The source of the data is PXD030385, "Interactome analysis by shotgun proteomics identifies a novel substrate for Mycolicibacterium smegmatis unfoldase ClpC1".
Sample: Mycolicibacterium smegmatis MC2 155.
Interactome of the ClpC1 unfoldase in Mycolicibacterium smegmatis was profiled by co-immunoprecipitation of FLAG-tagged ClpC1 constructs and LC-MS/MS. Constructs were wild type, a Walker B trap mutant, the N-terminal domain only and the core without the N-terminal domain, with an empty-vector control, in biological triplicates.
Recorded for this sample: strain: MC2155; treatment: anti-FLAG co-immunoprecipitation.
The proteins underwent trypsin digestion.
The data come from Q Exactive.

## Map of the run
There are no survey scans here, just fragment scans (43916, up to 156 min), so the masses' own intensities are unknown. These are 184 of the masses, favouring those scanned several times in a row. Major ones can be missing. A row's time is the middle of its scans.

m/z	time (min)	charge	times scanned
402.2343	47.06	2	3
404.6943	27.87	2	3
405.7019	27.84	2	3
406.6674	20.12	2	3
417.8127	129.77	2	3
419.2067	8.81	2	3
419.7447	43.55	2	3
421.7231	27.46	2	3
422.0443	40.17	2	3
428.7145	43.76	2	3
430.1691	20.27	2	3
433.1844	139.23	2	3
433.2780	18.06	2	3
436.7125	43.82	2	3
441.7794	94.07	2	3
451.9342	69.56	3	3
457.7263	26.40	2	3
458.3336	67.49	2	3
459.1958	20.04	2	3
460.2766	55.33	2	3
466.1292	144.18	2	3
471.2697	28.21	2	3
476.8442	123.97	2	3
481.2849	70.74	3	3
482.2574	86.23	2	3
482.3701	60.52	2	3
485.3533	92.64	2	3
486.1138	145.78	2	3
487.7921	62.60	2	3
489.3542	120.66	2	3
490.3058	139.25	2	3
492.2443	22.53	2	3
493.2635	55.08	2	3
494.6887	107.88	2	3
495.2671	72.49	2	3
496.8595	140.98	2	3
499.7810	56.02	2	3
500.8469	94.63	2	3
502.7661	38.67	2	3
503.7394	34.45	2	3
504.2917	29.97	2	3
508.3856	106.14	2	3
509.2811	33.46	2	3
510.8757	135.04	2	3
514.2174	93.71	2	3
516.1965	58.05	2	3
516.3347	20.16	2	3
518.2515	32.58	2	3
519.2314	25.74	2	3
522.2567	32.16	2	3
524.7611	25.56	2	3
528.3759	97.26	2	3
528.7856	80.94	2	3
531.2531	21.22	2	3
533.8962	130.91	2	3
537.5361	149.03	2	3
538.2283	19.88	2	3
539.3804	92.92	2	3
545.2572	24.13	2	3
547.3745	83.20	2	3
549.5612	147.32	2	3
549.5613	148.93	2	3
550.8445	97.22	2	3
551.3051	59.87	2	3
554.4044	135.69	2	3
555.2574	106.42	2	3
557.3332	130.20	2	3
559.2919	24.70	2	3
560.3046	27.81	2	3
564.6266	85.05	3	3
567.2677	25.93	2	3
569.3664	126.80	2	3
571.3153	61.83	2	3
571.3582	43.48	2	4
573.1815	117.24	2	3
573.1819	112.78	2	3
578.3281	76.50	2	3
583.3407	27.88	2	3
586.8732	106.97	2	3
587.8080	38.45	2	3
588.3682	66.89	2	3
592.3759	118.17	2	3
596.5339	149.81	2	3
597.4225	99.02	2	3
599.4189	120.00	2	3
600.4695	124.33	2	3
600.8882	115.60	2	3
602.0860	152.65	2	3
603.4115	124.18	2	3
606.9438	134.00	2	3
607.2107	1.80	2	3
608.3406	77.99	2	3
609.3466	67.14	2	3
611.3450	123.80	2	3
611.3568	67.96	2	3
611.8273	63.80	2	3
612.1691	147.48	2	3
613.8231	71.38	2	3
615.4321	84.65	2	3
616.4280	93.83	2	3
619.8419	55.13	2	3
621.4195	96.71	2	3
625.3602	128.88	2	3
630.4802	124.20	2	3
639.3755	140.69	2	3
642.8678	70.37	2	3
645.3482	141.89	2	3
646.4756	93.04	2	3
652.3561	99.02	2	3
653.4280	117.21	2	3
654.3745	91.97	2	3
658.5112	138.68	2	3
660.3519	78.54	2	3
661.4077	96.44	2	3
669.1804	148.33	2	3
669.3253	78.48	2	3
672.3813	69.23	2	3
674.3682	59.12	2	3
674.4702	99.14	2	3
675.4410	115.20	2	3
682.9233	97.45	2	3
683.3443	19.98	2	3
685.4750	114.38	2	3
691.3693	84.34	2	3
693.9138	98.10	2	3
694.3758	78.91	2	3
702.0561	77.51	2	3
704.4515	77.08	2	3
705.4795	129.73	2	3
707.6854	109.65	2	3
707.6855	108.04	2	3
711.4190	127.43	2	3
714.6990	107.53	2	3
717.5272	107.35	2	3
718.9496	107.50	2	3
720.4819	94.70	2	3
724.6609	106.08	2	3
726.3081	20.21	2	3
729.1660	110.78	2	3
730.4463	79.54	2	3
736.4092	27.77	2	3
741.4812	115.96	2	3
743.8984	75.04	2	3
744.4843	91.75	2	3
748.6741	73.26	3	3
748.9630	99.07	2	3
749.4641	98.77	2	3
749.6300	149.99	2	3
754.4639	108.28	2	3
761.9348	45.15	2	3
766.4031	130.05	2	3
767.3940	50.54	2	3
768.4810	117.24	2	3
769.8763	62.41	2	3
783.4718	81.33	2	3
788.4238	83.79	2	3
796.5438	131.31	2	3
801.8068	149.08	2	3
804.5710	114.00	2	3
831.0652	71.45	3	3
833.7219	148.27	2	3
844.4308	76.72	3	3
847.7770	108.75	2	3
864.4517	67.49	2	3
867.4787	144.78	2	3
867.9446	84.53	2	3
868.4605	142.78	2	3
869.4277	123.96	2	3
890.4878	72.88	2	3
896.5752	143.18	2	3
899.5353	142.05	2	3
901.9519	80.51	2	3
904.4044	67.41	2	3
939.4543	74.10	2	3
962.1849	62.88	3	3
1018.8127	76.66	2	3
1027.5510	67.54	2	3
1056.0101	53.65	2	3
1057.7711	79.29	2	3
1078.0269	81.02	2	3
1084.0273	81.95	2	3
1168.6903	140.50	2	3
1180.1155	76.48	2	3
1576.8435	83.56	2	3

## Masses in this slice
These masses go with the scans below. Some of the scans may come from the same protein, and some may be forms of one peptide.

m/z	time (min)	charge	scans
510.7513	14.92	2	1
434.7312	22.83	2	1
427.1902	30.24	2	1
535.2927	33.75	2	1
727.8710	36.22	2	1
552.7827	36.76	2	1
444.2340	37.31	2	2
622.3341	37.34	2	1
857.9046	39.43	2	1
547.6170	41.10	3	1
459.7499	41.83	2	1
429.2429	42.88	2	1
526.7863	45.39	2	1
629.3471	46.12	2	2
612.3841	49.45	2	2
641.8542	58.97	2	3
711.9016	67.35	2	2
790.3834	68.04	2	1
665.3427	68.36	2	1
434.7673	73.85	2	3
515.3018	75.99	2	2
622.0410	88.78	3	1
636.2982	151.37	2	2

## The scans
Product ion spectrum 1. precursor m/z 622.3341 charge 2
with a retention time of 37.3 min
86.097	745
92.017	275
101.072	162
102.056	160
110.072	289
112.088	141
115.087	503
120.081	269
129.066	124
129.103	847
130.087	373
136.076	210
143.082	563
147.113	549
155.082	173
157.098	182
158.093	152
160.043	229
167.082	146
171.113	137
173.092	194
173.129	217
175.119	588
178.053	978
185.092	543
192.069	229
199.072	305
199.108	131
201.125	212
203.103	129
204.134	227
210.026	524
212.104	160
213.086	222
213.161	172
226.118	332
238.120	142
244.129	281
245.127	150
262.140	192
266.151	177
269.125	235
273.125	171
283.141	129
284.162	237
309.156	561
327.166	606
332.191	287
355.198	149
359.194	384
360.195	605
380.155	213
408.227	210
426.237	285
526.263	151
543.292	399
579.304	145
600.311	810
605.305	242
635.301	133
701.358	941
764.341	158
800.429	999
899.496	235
Explained peaks:
147.113 y1
204.134 y2
332.191 y4
543.292 y6
600.311 y7
701.358 y8
800.429 y9
899.496 y10
143.082 b2
244.129 b3
129.103 y1-H2O
130.087 y1-NH3
526.263 y6-NH3
226.118 b3-H2O
327.166 b4-H2O
426.237 b5-H2O
115.087 a2
269.125 int GPN
355.198 int VTGP
Match: AATTVVTGPNGAGK
Match probability: 0.99
Competing matches: n/a
Source protein: ABC transporter related protein (MSMEI_6542, I7FVL1)

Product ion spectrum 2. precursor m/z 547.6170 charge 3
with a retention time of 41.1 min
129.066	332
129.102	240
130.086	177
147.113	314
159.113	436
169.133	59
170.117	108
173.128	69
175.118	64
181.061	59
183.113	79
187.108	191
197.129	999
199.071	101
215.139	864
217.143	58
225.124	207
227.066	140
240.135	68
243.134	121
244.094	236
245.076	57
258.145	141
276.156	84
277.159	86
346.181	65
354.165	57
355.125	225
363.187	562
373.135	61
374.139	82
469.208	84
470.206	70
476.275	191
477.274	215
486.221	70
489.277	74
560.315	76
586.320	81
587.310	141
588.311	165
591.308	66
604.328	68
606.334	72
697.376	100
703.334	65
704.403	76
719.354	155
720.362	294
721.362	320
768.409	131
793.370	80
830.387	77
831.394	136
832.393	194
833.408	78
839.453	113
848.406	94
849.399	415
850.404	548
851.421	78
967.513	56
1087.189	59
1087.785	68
Explained peaks:
175.118 y1
489.277 y5
560.315 y6
697.376 y7
768.409 y8
839.453 y9
967.513 y10
187.108 b2
719.354 y15-NH3^2
159.113 a2
Match: SVVTTDAQAAHAAGVSR
Match probability: 0.90
Competing matches: n/a
Source protein: Delta(24)-sterol reductase (MSMEG_6283, A0R5R4)

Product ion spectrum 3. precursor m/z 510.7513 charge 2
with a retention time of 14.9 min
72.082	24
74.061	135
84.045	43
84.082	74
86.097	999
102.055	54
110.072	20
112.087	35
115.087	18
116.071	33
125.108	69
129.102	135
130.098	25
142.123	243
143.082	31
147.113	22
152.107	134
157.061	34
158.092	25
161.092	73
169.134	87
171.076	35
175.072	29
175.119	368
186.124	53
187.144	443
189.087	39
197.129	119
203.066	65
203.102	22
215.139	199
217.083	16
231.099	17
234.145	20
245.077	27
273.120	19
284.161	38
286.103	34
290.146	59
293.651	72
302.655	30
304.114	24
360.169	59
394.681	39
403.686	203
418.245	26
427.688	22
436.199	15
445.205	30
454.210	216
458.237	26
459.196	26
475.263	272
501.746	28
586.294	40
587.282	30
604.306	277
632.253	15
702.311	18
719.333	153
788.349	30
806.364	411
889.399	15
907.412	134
Explained peaks:
175.119 y1
290.146 y2
418.245 y3
475.263 y4
604.306 y5
302.655 y5^2
719.333 y6
360.169 y6^2
806.364 y7
403.686 y7^2
907.412 y8
454.210 y8^2
215.139 b2
158.092 y1-NH3
273.120 y2-NH3
458.237 y4-NH3
586.294 y5-H2O
587.282 y5-NH3
293.651 y5-H2O^2
702.311 y6-NH3
788.349 y7-H2O
394.681 y7-H2O^2
889.399 y8-H2O
445.205 y8-H2O^2
197.129 b2-H2O
284.161 b3-H2O
187.144 a2
501.746 precursor-H2O^2
161.092 int TS-CO
171.076 int TS-H2O
175.072 int SD-CO
186.124 int GK
189.087 int TS
203.066 int SD
217.083 int DE-CO
245.077 int DE
286.103 int TSD-H2O
304.114 int TSD
74.061 T immonium
84.045 E-H2O immonium
84.082 K-NH3 immonium
86.097 L/I immonium
102.055 E immonium
112.087 R-NH3 immonium
Match: LTSDEGKDR
Match probability: 0.99
Competing matches: n/a
Source protein: Homoserine dehydrogenase (MSMEG_4957, A0R221)

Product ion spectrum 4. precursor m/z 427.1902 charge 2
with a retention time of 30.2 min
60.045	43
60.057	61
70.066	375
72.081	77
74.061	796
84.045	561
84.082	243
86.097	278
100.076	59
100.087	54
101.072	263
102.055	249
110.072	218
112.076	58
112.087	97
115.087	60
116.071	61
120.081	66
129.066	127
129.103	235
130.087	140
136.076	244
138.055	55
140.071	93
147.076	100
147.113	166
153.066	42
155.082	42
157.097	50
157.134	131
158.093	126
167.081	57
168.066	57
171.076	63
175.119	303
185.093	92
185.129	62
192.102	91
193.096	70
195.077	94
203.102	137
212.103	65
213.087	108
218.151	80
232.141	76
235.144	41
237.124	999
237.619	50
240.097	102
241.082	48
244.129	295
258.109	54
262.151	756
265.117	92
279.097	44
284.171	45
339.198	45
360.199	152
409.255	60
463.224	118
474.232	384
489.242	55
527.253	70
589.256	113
Explained peaks:
175.119 y1
262.151 y2
474.232 y4
237.619 y4^2
589.256 y5
265.117 b2
158.093 y1-NH3
74.061 a1
237.124 a2
185.093 int DP-CO
213.087 int DP
279.097 int YD
60.045 S immonium
70.066 P immonium
112.087 R-NH3 immonium
136.076 Y immonium
Match: TYDPDSR
Match probability: 0.95
Competing matches: n/a
Source protein: Delta(24)-sterol reductase (MSMEG_6283, A0R5R4)

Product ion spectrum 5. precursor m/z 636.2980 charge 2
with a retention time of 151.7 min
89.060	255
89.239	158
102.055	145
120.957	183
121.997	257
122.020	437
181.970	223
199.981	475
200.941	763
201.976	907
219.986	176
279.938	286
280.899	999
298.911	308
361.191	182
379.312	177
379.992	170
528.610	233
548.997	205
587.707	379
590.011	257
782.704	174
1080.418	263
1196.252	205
Explained peaks: no assignments
Match: no reliable match

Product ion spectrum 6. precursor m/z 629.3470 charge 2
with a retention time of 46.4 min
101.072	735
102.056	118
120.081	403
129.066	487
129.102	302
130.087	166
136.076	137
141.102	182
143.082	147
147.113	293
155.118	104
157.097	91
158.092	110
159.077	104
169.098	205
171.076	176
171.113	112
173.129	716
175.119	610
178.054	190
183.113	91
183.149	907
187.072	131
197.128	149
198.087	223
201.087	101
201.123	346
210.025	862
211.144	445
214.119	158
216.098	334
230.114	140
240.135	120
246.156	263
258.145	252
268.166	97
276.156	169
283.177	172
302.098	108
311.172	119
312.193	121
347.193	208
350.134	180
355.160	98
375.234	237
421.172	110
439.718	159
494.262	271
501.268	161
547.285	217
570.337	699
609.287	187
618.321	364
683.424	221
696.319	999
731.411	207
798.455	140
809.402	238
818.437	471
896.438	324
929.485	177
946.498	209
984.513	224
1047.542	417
Explained peaks:
175.119 y1
375.234 y3
547.285 y5
618.321 y6
731.411 y7
818.437 y8
946.498 y9
1047.542 y10
211.144 b2
312.193 b3
158.092 y1-NH3
183.149 a2
101.072 Q immonium
Match: PLTQSLAGDTVR
Match probability: 0.99
Competing matches: n/a
Source protein: Homoserine dehydrogenase (MSMEG_4957, A0R221)

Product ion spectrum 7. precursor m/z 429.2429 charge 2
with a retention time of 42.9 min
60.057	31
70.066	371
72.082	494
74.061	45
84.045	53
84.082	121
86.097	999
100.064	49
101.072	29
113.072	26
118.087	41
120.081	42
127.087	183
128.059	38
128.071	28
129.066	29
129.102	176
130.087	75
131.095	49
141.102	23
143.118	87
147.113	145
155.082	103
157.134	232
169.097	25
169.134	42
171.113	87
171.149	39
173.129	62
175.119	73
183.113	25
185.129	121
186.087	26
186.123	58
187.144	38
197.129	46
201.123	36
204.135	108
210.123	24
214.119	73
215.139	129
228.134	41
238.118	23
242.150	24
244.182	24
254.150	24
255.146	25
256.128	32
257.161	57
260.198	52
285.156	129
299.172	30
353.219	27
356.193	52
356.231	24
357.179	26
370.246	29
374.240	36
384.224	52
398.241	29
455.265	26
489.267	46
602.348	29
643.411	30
Explained peaks:
147.113 y1
204.135 y2
374.240 y4
489.267 y5
602.348 y6
155.082 b2
256.128 b3
129.102 y1-H2O
130.087 y1-NH3
186.123 y2-H2O
356.231 y4-H2O
238.118 b3-H2O
127.087 a2
228.134 a3
143.118 int GI-CO
171.113 int GI
187.144 int TL-CO
197.129 int TL-H2O
215.139 int TL
70.066 P immonium
74.061 T immonium
84.082 K-NH3 immonium
86.097 L/I immonium
Match: GPTLDGIGK
Match probability: 0.99
Competing matches: n/a
Source protein: Inositol-3-phosphate synthase (ino1, A0R7G6)

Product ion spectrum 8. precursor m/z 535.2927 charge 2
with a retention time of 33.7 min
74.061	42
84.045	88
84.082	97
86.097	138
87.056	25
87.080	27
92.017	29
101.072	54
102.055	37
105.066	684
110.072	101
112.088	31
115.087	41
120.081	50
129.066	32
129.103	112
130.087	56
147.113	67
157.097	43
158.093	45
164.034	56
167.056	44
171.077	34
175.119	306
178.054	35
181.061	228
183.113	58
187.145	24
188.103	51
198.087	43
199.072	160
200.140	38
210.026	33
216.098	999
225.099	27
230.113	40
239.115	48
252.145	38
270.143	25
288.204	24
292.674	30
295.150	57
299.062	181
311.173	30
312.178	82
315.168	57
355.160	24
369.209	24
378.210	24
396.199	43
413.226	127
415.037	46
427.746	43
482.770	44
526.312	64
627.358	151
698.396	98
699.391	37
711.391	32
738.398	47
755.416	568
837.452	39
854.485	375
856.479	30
Explained peaks:
175.119 y1
312.178 y2
413.226 y3
526.312 y4
627.358 y5
698.396 y6
755.416 y7
378.210 y7^2
854.485 y8
427.746 y8^2
216.098 b2
315.168 b3
158.093 y1-NH3
295.150 y2-NH3
396.199 y3-NH3
738.398 y7-NH3
369.209 y7-H2O^2
837.452 y8-NH3
482.770 y9-H2O^2
198.087 b2-H2O
199.072 b2-NH3
355.160 b4-NH3
188.103 a2
129.066 int GA
129.103 int VG-CO
157.097 int VG
230.113 int GAT
239.115 int TH
74.061 T immonium
84.045 Q-NH3 immonium
86.097 L/I immonium
101.072 Q immonium
110.072 H immonium
112.088 R-NH3 immonium
Match: SQVGATITHR
Match probability: 0.99
Competing matches: n/a
Source protein: Inositol-3-phosphate synthase (ino1, A0R7G6)

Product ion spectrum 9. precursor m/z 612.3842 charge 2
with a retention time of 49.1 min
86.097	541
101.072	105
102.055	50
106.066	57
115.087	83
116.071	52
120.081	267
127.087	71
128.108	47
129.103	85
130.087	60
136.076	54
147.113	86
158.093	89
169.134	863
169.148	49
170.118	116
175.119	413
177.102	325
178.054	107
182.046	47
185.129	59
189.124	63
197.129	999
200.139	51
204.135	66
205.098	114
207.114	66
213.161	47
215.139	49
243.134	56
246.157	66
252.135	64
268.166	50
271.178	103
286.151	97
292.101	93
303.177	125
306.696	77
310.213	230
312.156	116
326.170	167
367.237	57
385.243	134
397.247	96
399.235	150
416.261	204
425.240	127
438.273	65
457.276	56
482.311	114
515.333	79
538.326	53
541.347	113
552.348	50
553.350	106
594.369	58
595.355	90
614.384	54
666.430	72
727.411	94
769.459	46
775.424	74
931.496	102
Explained peaks:
175.119 y1
246.157 y2
303.177 y3
416.261 y4
197.129 b2
310.213 b3
158.093 y1-NH3
286.151 y3-NH3
399.235 y4-NH3
169.134 a2
215.139 int IT
86.097 L/I immonium
101.072 Q immonium
Match: VPITQRLLGAR
Match probability: 0.80
Competing matches: n/a
Source protein: Truncated polar amino acid ABC transporter (MSMEI_1574, I7FYH3), if the peptide is right

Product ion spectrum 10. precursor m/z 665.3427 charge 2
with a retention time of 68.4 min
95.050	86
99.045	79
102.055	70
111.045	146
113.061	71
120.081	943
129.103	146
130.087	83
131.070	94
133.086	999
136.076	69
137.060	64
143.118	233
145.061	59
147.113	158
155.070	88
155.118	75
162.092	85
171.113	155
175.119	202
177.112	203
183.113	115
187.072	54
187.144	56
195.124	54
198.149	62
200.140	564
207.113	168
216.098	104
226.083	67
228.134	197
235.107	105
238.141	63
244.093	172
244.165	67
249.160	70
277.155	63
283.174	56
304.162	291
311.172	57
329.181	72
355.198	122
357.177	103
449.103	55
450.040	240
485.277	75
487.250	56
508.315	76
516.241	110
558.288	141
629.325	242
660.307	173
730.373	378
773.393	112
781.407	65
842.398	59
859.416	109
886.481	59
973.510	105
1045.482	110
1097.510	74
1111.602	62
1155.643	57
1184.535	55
Explained peaks:
175.119 y1
660.307 y6
773.393 y7
886.481 y8
973.510 y9
244.093 b2
357.177 b3
226.083 b2-H2O
781.407 b8-NH3
216.098 a2
329.181 a3
102.055 E immonium
Match: NELSLIGANENR
Match probability: 0.90
Competing matches: n/a
Source protein: Serine/threonine protein phosphatase PstP (MSMEG_0033, A0QNG5)
Probably co-isolated: LGLGETELPDER (2+, m/z 664.84): b2 171.113, y2 304.162, y4 516.241, y5 629.325, y7 859.416, y9 1045.482

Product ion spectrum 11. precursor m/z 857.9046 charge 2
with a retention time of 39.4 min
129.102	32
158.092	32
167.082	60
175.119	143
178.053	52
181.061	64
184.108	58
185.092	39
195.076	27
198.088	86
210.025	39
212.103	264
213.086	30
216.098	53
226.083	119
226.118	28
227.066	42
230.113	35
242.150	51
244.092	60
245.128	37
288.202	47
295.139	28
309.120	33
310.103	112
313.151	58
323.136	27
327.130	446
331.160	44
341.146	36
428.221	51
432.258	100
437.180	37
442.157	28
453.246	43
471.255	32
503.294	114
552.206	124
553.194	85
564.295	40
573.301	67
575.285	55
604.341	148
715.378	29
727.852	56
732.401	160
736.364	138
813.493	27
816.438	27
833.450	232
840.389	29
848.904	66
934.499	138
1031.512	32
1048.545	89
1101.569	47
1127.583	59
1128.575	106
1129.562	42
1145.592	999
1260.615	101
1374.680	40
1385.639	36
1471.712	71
Explained peaks:
175.119 y1
288.202 y2
432.258 y4
503.294 y5
604.341 y6
732.401 y7
833.450 y8
934.499 y9
1048.545 y10
1145.592 y11
573.301 y11^2
1260.615 y12
1374.680 y13
1471.712 y14
736.364 y14^2
244.092 b2
341.146 b3
158.092 y1-NH3
715.378 y7-NH3
1031.512 y10-NH3
1127.583 y11-H2O
1128.575 y11-NH3
564.295 y11-H2O^2
727.852 y14-NH3^2
226.083 b2-H2O
227.066 b2-NH3
323.136 b3-H2O
437.180 b4-H2O
552.206 b5-H2O
553.194 b5-NH3
216.098 a2
313.151 a3
848.904 precursor-H2O^2
184.108 int PN-CO
185.092 int DP-CO
212.103 int PN
213.086 int DP
230.113 int TQ
327.130 int DPN
331.160 int TTQ
442.157 int DPND
Match: QDPNDPNTTQTAGSIR
Match probability: 0.99
Competing matches: n/a
Source protein: Mycosin-1 (mycP1, A0QNL1)

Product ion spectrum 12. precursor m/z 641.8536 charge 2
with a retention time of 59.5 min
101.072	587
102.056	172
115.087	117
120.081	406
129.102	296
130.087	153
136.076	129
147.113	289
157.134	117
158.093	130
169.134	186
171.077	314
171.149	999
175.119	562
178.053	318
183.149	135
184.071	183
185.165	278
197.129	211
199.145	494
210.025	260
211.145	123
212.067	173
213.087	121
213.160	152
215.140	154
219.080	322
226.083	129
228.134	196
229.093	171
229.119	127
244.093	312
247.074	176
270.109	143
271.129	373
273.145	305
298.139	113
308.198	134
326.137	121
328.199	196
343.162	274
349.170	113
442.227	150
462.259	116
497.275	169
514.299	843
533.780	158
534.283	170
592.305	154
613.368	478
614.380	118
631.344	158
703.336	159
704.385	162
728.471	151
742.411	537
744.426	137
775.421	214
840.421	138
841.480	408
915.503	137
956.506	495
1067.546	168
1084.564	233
Explained peaks:
175.119 y1
514.299 y4
613.368 y5
742.411 y6
841.480 y7
956.506 y8
1084.564 y9
199.145 b2
442.227 b4
158.093 y1-NH3
497.275 y4-NH3
1067.546 y9-NH3
533.780 y9-H2O^2
171.149 a2
343.162 int VQD
101.072 Q immonium
102.056 E immonium
534.283 y9-H2O^2 M+1
Match: VVQDVEVPIER
Match probability: 0.99
Competing matches: n/a
Source protein: Delta(24)-sterol reductase (MSMEG_6283, A0R5R4)

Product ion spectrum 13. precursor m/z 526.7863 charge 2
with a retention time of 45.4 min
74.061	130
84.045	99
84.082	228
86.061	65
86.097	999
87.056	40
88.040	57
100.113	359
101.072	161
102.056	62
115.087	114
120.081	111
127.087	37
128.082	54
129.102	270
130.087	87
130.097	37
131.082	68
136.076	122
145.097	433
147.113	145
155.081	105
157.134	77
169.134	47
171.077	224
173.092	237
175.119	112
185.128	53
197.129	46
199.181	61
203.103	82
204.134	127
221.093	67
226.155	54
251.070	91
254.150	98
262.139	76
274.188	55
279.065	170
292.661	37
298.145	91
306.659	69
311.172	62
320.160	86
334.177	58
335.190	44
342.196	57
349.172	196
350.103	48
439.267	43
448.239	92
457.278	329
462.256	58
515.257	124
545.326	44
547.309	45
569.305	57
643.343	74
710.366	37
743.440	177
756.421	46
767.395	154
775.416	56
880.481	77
Explained peaks:
147.113 y1
262.139 y2
349.172 y3
448.239 y4
547.309 y5
710.366 y6
767.395 y7
880.481 y8
173.092 b2
129.102 y1-H2O
130.087 y1-NH3
155.081 b2-H2O
74.061 a1
145.097 a2
320.160 int GYV
334.177 int IGY
84.082 K-NH3 immonium
86.097 L/I immonium
88.040 D immonium
136.076 Y immonium
Match: TAIGYVVSDK
Match probability: 0.99
Competing matches: n/a
Source protein: Small ribosomal subunit protein uS17 (rpsQ, A0QSE0)

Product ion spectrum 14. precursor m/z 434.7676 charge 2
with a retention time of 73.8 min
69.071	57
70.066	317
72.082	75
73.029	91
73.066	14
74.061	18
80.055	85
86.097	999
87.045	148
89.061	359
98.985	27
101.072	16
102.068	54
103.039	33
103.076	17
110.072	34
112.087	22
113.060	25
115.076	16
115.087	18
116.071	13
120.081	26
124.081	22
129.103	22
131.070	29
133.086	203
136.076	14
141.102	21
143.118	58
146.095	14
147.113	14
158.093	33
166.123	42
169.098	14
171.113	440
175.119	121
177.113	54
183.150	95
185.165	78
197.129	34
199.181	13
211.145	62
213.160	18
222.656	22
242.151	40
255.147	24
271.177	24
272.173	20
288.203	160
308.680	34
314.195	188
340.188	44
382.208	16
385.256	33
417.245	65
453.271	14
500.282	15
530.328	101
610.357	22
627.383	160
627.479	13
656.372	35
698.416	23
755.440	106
Explained peaks:
175.119 y1
288.203 y2
417.245 y3
530.328 y4
627.383 y5
314.195 y5^2
698.416 y6
755.440 y7
171.113 b2
242.151 b3
158.093 y1-NH3
271.177 y2-NH3
610.357 y5-NH3
143.118 a2
141.102 int AP-CO
169.098 int AP
183.150 int PL-CO
211.145 int PL
340.188 int PLE
453.271 int PLEL
70.066 P immonium
86.097 L/I immonium
112.087 R-NH3 immonium
Match: IGAPLELR
Match probability: 0.99
Competing matches: n/a
Source protein: Homoserine dehydrogenase (MSMEG_4957, A0R221)

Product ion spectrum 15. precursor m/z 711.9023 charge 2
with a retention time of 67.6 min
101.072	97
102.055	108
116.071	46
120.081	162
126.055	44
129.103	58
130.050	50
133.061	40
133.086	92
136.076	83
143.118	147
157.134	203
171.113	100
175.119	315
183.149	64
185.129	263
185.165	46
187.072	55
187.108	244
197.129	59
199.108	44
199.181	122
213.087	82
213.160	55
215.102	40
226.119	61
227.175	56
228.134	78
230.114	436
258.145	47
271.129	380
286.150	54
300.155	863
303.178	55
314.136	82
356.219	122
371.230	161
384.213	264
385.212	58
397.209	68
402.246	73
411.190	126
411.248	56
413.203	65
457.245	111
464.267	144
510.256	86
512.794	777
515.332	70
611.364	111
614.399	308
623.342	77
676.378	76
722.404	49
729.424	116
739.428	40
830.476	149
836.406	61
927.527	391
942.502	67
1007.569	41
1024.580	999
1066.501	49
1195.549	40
Explained peaks:
175.119 y1
303.178 y2
402.246 y3
515.332 y4
614.399 y5
729.424 y6
830.476 y7
927.527 y8
464.267 y8^2
1024.580 y9
512.794 y9^2
185.129 b2
300.155 b3
286.150 y2-NH3
157.134 a2
171.113 int PT-CO
185.165 int VI-CO
187.072 int AD
187.108 int DV-CO
197.129 int VP
199.108 int PT
213.160 int VI
215.102 int DV
228.134 int VQ
314.136 int PTD
411.190 int PPTD
413.203 int PTDV
510.256 int PPTDV
623.342 int PPTDVI
101.072 Q immonium
Match: IADVPPTDVIVQR
Match probability: 0.99
Competing matches: n/a
Source protein: Inositol-3-phosphate synthase (ino1, A0R7G6)

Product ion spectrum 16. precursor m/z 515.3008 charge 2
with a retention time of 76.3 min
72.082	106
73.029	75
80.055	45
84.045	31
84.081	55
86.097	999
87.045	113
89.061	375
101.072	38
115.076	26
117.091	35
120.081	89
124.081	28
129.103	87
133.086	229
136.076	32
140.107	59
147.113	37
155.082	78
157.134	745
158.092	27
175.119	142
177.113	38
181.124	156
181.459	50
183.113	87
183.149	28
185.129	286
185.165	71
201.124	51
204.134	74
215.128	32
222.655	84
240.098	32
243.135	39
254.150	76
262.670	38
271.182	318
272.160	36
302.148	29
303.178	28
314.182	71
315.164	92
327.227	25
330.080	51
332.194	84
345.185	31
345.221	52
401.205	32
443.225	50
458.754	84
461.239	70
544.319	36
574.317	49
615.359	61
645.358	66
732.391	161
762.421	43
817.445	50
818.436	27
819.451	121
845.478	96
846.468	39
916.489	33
Explained peaks:
147.113 y1
204.134 y2
332.194 y3
461.239 y4
574.317 y5
645.358 y6
732.391 y7
845.478 y8
185.129 b2
129.103 y1-H2O
315.164 y3-NH3
443.225 y4-H2O
314.182 y6-H2O^2
157.134 a2
183.113 int LS-H2O
201.124 int LS
243.135 int LE
254.150 int LSA-H2O
272.160 int LSA
401.205 int SALE
84.045 E-H2O immonium
84.081 K-NH3 immonium
86.097 L/I immonium
101.072 Q immonium
Match: AILSALEQGK
Match probability: 0.99
Competing matches: n/a
Source protein: Homoserine dehydrogenase (MSMEG_4957, A0R221)

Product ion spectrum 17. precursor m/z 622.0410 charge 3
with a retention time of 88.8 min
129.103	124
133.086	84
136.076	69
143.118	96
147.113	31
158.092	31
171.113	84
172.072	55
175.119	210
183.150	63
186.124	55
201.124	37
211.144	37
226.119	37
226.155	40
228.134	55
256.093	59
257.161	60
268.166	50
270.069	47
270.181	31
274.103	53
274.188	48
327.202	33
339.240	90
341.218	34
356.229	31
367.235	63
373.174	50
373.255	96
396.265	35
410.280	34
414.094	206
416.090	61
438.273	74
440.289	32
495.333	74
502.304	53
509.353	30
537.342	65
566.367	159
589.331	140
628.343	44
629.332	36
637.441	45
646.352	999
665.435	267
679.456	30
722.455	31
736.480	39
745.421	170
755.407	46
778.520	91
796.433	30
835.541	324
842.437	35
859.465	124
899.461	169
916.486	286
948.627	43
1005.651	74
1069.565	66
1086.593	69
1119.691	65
Explained peaks:
175.119 y1
274.188 y2
373.255 y3
502.304 y4
589.331 y5
646.352 y6
745.421 y7
859.465 y8
916.486 y9
1086.593 y11
226.155 b2
339.240 b3
396.265 b4
495.333 b5
566.367 b6
665.435 b7
778.520 b8
835.541 b9
948.627 b10
1005.651 b11
1119.691 b12
158.092 y1-NH3
257.161 y2-NH3
356.229 y3-NH3
628.343 y6-H2O
629.332 y6-NH3
842.437 y8-NH3
899.461 y9-NH3
1069.565 y11-NH3
637.441 a7
143.118 int IG-CO
171.113 int IG
172.072 int GN
183.150 int PI-CO
211.144 int PI
228.134 int GVA
256.093 int GSE-H2O
268.166 int PIG
270.181 int IGV
274.103 int GSE
327.202 int GVAV
341.218 int IGVA
367.235 int PIGV
373.174 int VGSE
438.273 int PIGVA
537.342 int PIGVAV
Match: KPIGVAVLGLGNVGSEVVR
Match probability: 0.99
Competing matches: n/a
Source protein: Homoserine dehydrogenase (MSMEG_4957, A0R221)

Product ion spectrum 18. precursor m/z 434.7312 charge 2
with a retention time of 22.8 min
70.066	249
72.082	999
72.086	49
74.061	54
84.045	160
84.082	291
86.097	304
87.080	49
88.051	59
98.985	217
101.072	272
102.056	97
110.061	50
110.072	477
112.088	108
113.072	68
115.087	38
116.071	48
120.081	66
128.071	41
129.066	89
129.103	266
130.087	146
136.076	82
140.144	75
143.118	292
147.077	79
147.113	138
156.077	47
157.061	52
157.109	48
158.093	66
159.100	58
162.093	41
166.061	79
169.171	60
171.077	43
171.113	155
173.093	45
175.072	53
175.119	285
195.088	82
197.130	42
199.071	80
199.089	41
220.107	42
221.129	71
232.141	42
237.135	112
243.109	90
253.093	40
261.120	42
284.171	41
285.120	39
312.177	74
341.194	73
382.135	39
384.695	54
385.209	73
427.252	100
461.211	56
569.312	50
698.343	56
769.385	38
Explained peaks:
147.113 y1
284.171 y2
341.194 y3
698.343 y6
769.385 y7
171.113 b2
129.103 y1-H2O
130.087 y1-NH3
143.118 a2
72.082 V immonium
84.045 E-H2O immonium
84.082 K-NH3 immonium
86.097 L/I immonium
102.056 E immonium
110.072 H immonium
Match: VAELDGHK
Match probability: 0.99
Competing matches: n/a
Source protein: Delta(24)-sterol reductase (MSMEG_6283, A0R5R4)

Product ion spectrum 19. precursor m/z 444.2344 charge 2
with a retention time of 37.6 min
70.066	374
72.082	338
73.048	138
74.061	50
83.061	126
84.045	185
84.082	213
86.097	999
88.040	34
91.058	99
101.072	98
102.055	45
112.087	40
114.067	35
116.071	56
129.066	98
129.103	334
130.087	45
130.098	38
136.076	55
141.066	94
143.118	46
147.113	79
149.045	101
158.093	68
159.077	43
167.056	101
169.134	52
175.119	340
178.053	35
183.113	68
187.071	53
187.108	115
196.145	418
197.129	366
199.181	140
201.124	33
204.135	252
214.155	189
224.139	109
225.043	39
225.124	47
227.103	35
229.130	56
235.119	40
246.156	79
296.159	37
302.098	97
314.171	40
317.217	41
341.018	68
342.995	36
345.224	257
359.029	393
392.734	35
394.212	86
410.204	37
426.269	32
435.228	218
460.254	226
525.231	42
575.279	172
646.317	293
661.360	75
Explained peaks:
175.119 y1
246.156 y2
345.224 y3
460.254 y4
575.279 y5
646.317 y6
158.093 y1-NH3
229.130 y2-NH3
224.139 b2-H2O
225.124 b2-NH3
296.159 b3-NH3
410.204 b4-H2O
525.231 b5-H2O
101.072 a1
214.155 a2
435.228 precursor-H2O^2
159.077 int AD-CO
187.071 int AD
302.098 int ADD
72.082 V immonium
84.045 Q-NH3 immonium
86.097 L/I immonium
88.040 D immonium
112.087 R-NH3 immonium
Match: QLADDVAR
Match probability: 0.99
Competing matches: n/a
Source protein: Inositol-3-phosphate synthase (ino1, A0R7G6)

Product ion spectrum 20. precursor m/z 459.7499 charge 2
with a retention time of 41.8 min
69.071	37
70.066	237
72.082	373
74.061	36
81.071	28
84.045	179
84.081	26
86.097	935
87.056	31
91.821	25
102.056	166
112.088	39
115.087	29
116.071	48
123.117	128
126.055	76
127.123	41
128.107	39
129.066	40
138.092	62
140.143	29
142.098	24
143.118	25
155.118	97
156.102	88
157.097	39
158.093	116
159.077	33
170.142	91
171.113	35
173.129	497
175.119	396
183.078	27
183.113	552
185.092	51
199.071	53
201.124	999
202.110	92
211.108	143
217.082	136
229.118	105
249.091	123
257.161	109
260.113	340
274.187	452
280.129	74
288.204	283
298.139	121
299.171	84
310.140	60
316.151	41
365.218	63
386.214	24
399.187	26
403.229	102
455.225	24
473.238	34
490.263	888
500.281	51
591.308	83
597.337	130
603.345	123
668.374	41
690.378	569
Explained peaks:
175.119 y1
274.187 y2
403.229 y3
490.263 y4
603.345 y5
690.378 y6
229.118 b2
316.151 b3
158.093 y1-NH3
257.161 y2-NH3
473.238 y4-NH3
211.108 b2-H2O
298.139 b3-H2O
102.056 a1
201.124 a2
199.071 int SE-H2O
217.082 int SE
72.082 V immonium
84.045 E-H2O immonium
86.097 L/I immonium
112.088 R-NH3 immonium
Match: EVSISEVR
Match probability: 0.99
Competing matches: n/a
Source protein: Homoserine dehydrogenase (MSMEG_4957, A0R221)

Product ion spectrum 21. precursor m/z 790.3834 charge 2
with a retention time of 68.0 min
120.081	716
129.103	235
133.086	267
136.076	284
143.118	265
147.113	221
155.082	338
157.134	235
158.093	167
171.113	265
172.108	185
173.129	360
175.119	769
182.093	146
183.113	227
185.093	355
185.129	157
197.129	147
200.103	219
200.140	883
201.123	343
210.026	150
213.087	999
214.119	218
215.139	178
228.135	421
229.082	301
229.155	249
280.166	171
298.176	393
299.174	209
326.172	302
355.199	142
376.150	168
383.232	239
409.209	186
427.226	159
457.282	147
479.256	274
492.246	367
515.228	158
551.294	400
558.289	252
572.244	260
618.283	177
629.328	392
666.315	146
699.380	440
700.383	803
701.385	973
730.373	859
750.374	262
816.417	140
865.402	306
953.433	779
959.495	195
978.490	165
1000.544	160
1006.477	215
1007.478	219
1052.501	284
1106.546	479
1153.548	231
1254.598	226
Explained peaks:
175.119 y1
551.294 y5
666.315 y6
953.433 y9
1052.501 y10
1153.548 y11
1254.598 y12
213.087 b2
326.172 b3
158.093 y1-NH3
409.209 b4-H2O
185.093 a2
298.176 a3
120.081 F immonium
Match: [+26.0157]-EGITTVSAEDFASAR
Match probability: 0.90
Competing matches: n/a
Source protein: Homoserine dehydrogenase (MSMEG_4957, A0R221)

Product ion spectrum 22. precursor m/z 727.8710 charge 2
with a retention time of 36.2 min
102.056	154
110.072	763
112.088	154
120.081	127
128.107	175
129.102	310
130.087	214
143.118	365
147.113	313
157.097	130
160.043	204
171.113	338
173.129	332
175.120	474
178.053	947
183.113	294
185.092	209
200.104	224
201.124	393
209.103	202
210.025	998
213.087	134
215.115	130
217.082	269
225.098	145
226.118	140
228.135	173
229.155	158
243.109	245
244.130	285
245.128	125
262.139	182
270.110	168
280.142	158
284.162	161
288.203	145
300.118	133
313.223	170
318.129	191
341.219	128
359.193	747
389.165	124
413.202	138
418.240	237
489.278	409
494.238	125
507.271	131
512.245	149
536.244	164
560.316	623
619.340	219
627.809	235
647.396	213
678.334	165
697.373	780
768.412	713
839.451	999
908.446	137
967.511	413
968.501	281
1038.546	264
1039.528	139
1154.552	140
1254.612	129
Against scan 2, this peptide measures about 186.10 Da lighter. The peaks in common include that scan's y1, y5, y6, y7, y8, y9 and y10.
Explained peaks:
175.120 y1
418.240 y4
489.278 y5
560.316 y6
697.373 y7
768.412 y8
839.451 y9
967.511 y10
1038.546 y11
1254.612 y13
627.809 y13^2
678.334 y14^2
201.124 b2
245.128 y2-NH3
183.113 b2-H2O
284.162 b3-H2O
173.129 a2
129.102 int GV-CO
157.097 int GV
200.104 int AQ
209.103 int AH
217.082 int TD
226.118 int GVS-H2O
228.135 int AGV
244.130 int GVS
280.142 int AAH
300.118 int TTD-H2O
318.129 int TTD
389.165 int TTDA
110.072 H immonium
112.088 R-NH3 immonium
Match: VTTDAQAAHAAGVSR
Match probability: 0.99
Competing matches: n/a
Source protein: Delta(24)-sterol reductase (MSMEG_6283, A0R5R4)

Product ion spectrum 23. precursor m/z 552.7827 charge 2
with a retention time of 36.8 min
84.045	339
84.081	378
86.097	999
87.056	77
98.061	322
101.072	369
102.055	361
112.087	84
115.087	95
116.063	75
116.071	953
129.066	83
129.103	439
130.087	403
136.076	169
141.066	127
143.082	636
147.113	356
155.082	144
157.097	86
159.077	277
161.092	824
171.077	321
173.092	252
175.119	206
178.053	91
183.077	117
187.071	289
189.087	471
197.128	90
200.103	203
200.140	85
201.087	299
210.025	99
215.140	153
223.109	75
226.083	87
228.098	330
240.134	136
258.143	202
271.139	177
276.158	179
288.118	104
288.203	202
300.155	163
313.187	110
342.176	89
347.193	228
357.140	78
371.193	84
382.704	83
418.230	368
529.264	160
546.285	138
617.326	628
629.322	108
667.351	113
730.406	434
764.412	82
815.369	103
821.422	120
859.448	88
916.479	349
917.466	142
Explained peaks:
147.113 y1
276.158 y2
347.193 y3
418.230 y4
546.285 y5
617.326 y6
730.406 y7
859.448 y8
916.479 y9
189.087 b2
129.103 y1-H2O
130.087 y1-NH3
258.143 y2-H2O
529.264 y5-NH3
171.077 b2-H2O
228.098 b3-H2O
357.140 b4-H2O
161.092 a2
115.087 int AA-CO
141.066 int TG-H2O
143.082 int AA
159.077 int TG
173.092 int AE-CO
183.077 int AE-H2O
187.071 int GE
200.103 int AQ
201.087 int AE
271.139 int AQA
288.118 int TGE
300.155 int GEL
313.187 int LAQ
342.176 int AQAA
371.193 int GELA
84.045 E-H2O immonium
84.081 K-NH3 immonium
86.097 L/I immonium
101.072 Q immonium
102.055 E immonium
Match: STGELAQAAEK
Match probability: 0.99
Competing matches: n/a
Source protein: Homoserine dehydrogenase (MSMEG_4957, A0R221)

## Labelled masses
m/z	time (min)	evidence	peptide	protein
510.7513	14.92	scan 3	LTSDEGKDR	Homoserine dehydrogenase (A0R221)
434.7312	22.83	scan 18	VAELDGHK	Delta(24)-sterol reductase (A0R5R4)
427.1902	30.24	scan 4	TYDPDSR	Delta(24)-sterol reductase (A0R5R4)
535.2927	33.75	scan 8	SQVGATITHR	ino1
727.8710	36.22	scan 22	VTTDAQAAHAAGVSR	Delta(24)-sterol reductase (A0R5R4)
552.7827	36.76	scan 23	STGELAQAAEK	Homoserine dehydrogenase (A0R221)
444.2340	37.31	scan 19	QLADDVAR	ino1
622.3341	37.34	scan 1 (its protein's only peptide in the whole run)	AATTVVTGPNGAGK	ABC transporter related protein (I7FVL1) (rests on one peptide)
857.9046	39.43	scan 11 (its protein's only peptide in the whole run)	QDPNDPNTTQTAGSIR	mycP1 (rests on one peptide)
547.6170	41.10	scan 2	SVVTTDAQAAHAAGVSR	Delta(24)-sterol reductase (A0R5R4)
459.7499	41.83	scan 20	EVSISEVR	Homoserine dehydrogenase (A0R221)
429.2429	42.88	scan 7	GPTLDGIGK	ino1
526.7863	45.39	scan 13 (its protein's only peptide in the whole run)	TAIGYVVSDK	rpsQ (rests on one peptide)
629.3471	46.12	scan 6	PLTQSLAGDTVR	Homoserine dehydrogenase (A0R221)
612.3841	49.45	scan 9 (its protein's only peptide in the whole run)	VPITQRLLGAR (uncertain)	Truncated polar amino acid ABC transporter (I7FYH3), if the peptide is right (rests on one peptide)
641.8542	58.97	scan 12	VVQDVEVPIER	Delta(24)-sterol reductase (A0R5R4)
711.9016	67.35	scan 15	IADVPPTDVIVQR	ino1
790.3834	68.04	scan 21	[+26.0157]-EGITTVSAEDFASAR	Homoserine dehydrogenase (A0R221)
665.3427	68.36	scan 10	NELSLIGANENR	Serine/threonine protein phosphatase PstP (A0QNG5)
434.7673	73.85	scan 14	IGAPLELR	Homoserine dehydrogenase (A0R221)
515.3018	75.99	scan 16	AILSALEQGK	Homoserine dehydrogenase (A0R221)
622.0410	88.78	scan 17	KPIGVAVLGLGNVGSEVVR	Homoserine dehydrogenase (A0R221)
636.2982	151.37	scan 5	unassigned	-

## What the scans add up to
- Scans 2, 4, 12, 18 and 22: 5 peptides of Delta(24)-sterol reductase (MSMEG_6283, A0R5R4). These scans cover residues 2-18, 332-342, 413-420 and 448-454 of its 466 residues.
- Scans 3, 6, 14, 16, 17, 20, 21 and 23: 8 peptides of Homoserine dehydrogenase (MSMEG_4957, A0R221). These scans cover residues 4-22, 35-42, 89-98, 111-121, 141-152, 226-240, 255-263 and 377-384 of its 439 residues.
- Scans 7, 8, 15 and 19: 4 peptides of Inositol-3-phosphate synthase (ino1, A0R7G6). These scans cover residues 85-106, 192-201 and 347-354 of its 363 residues.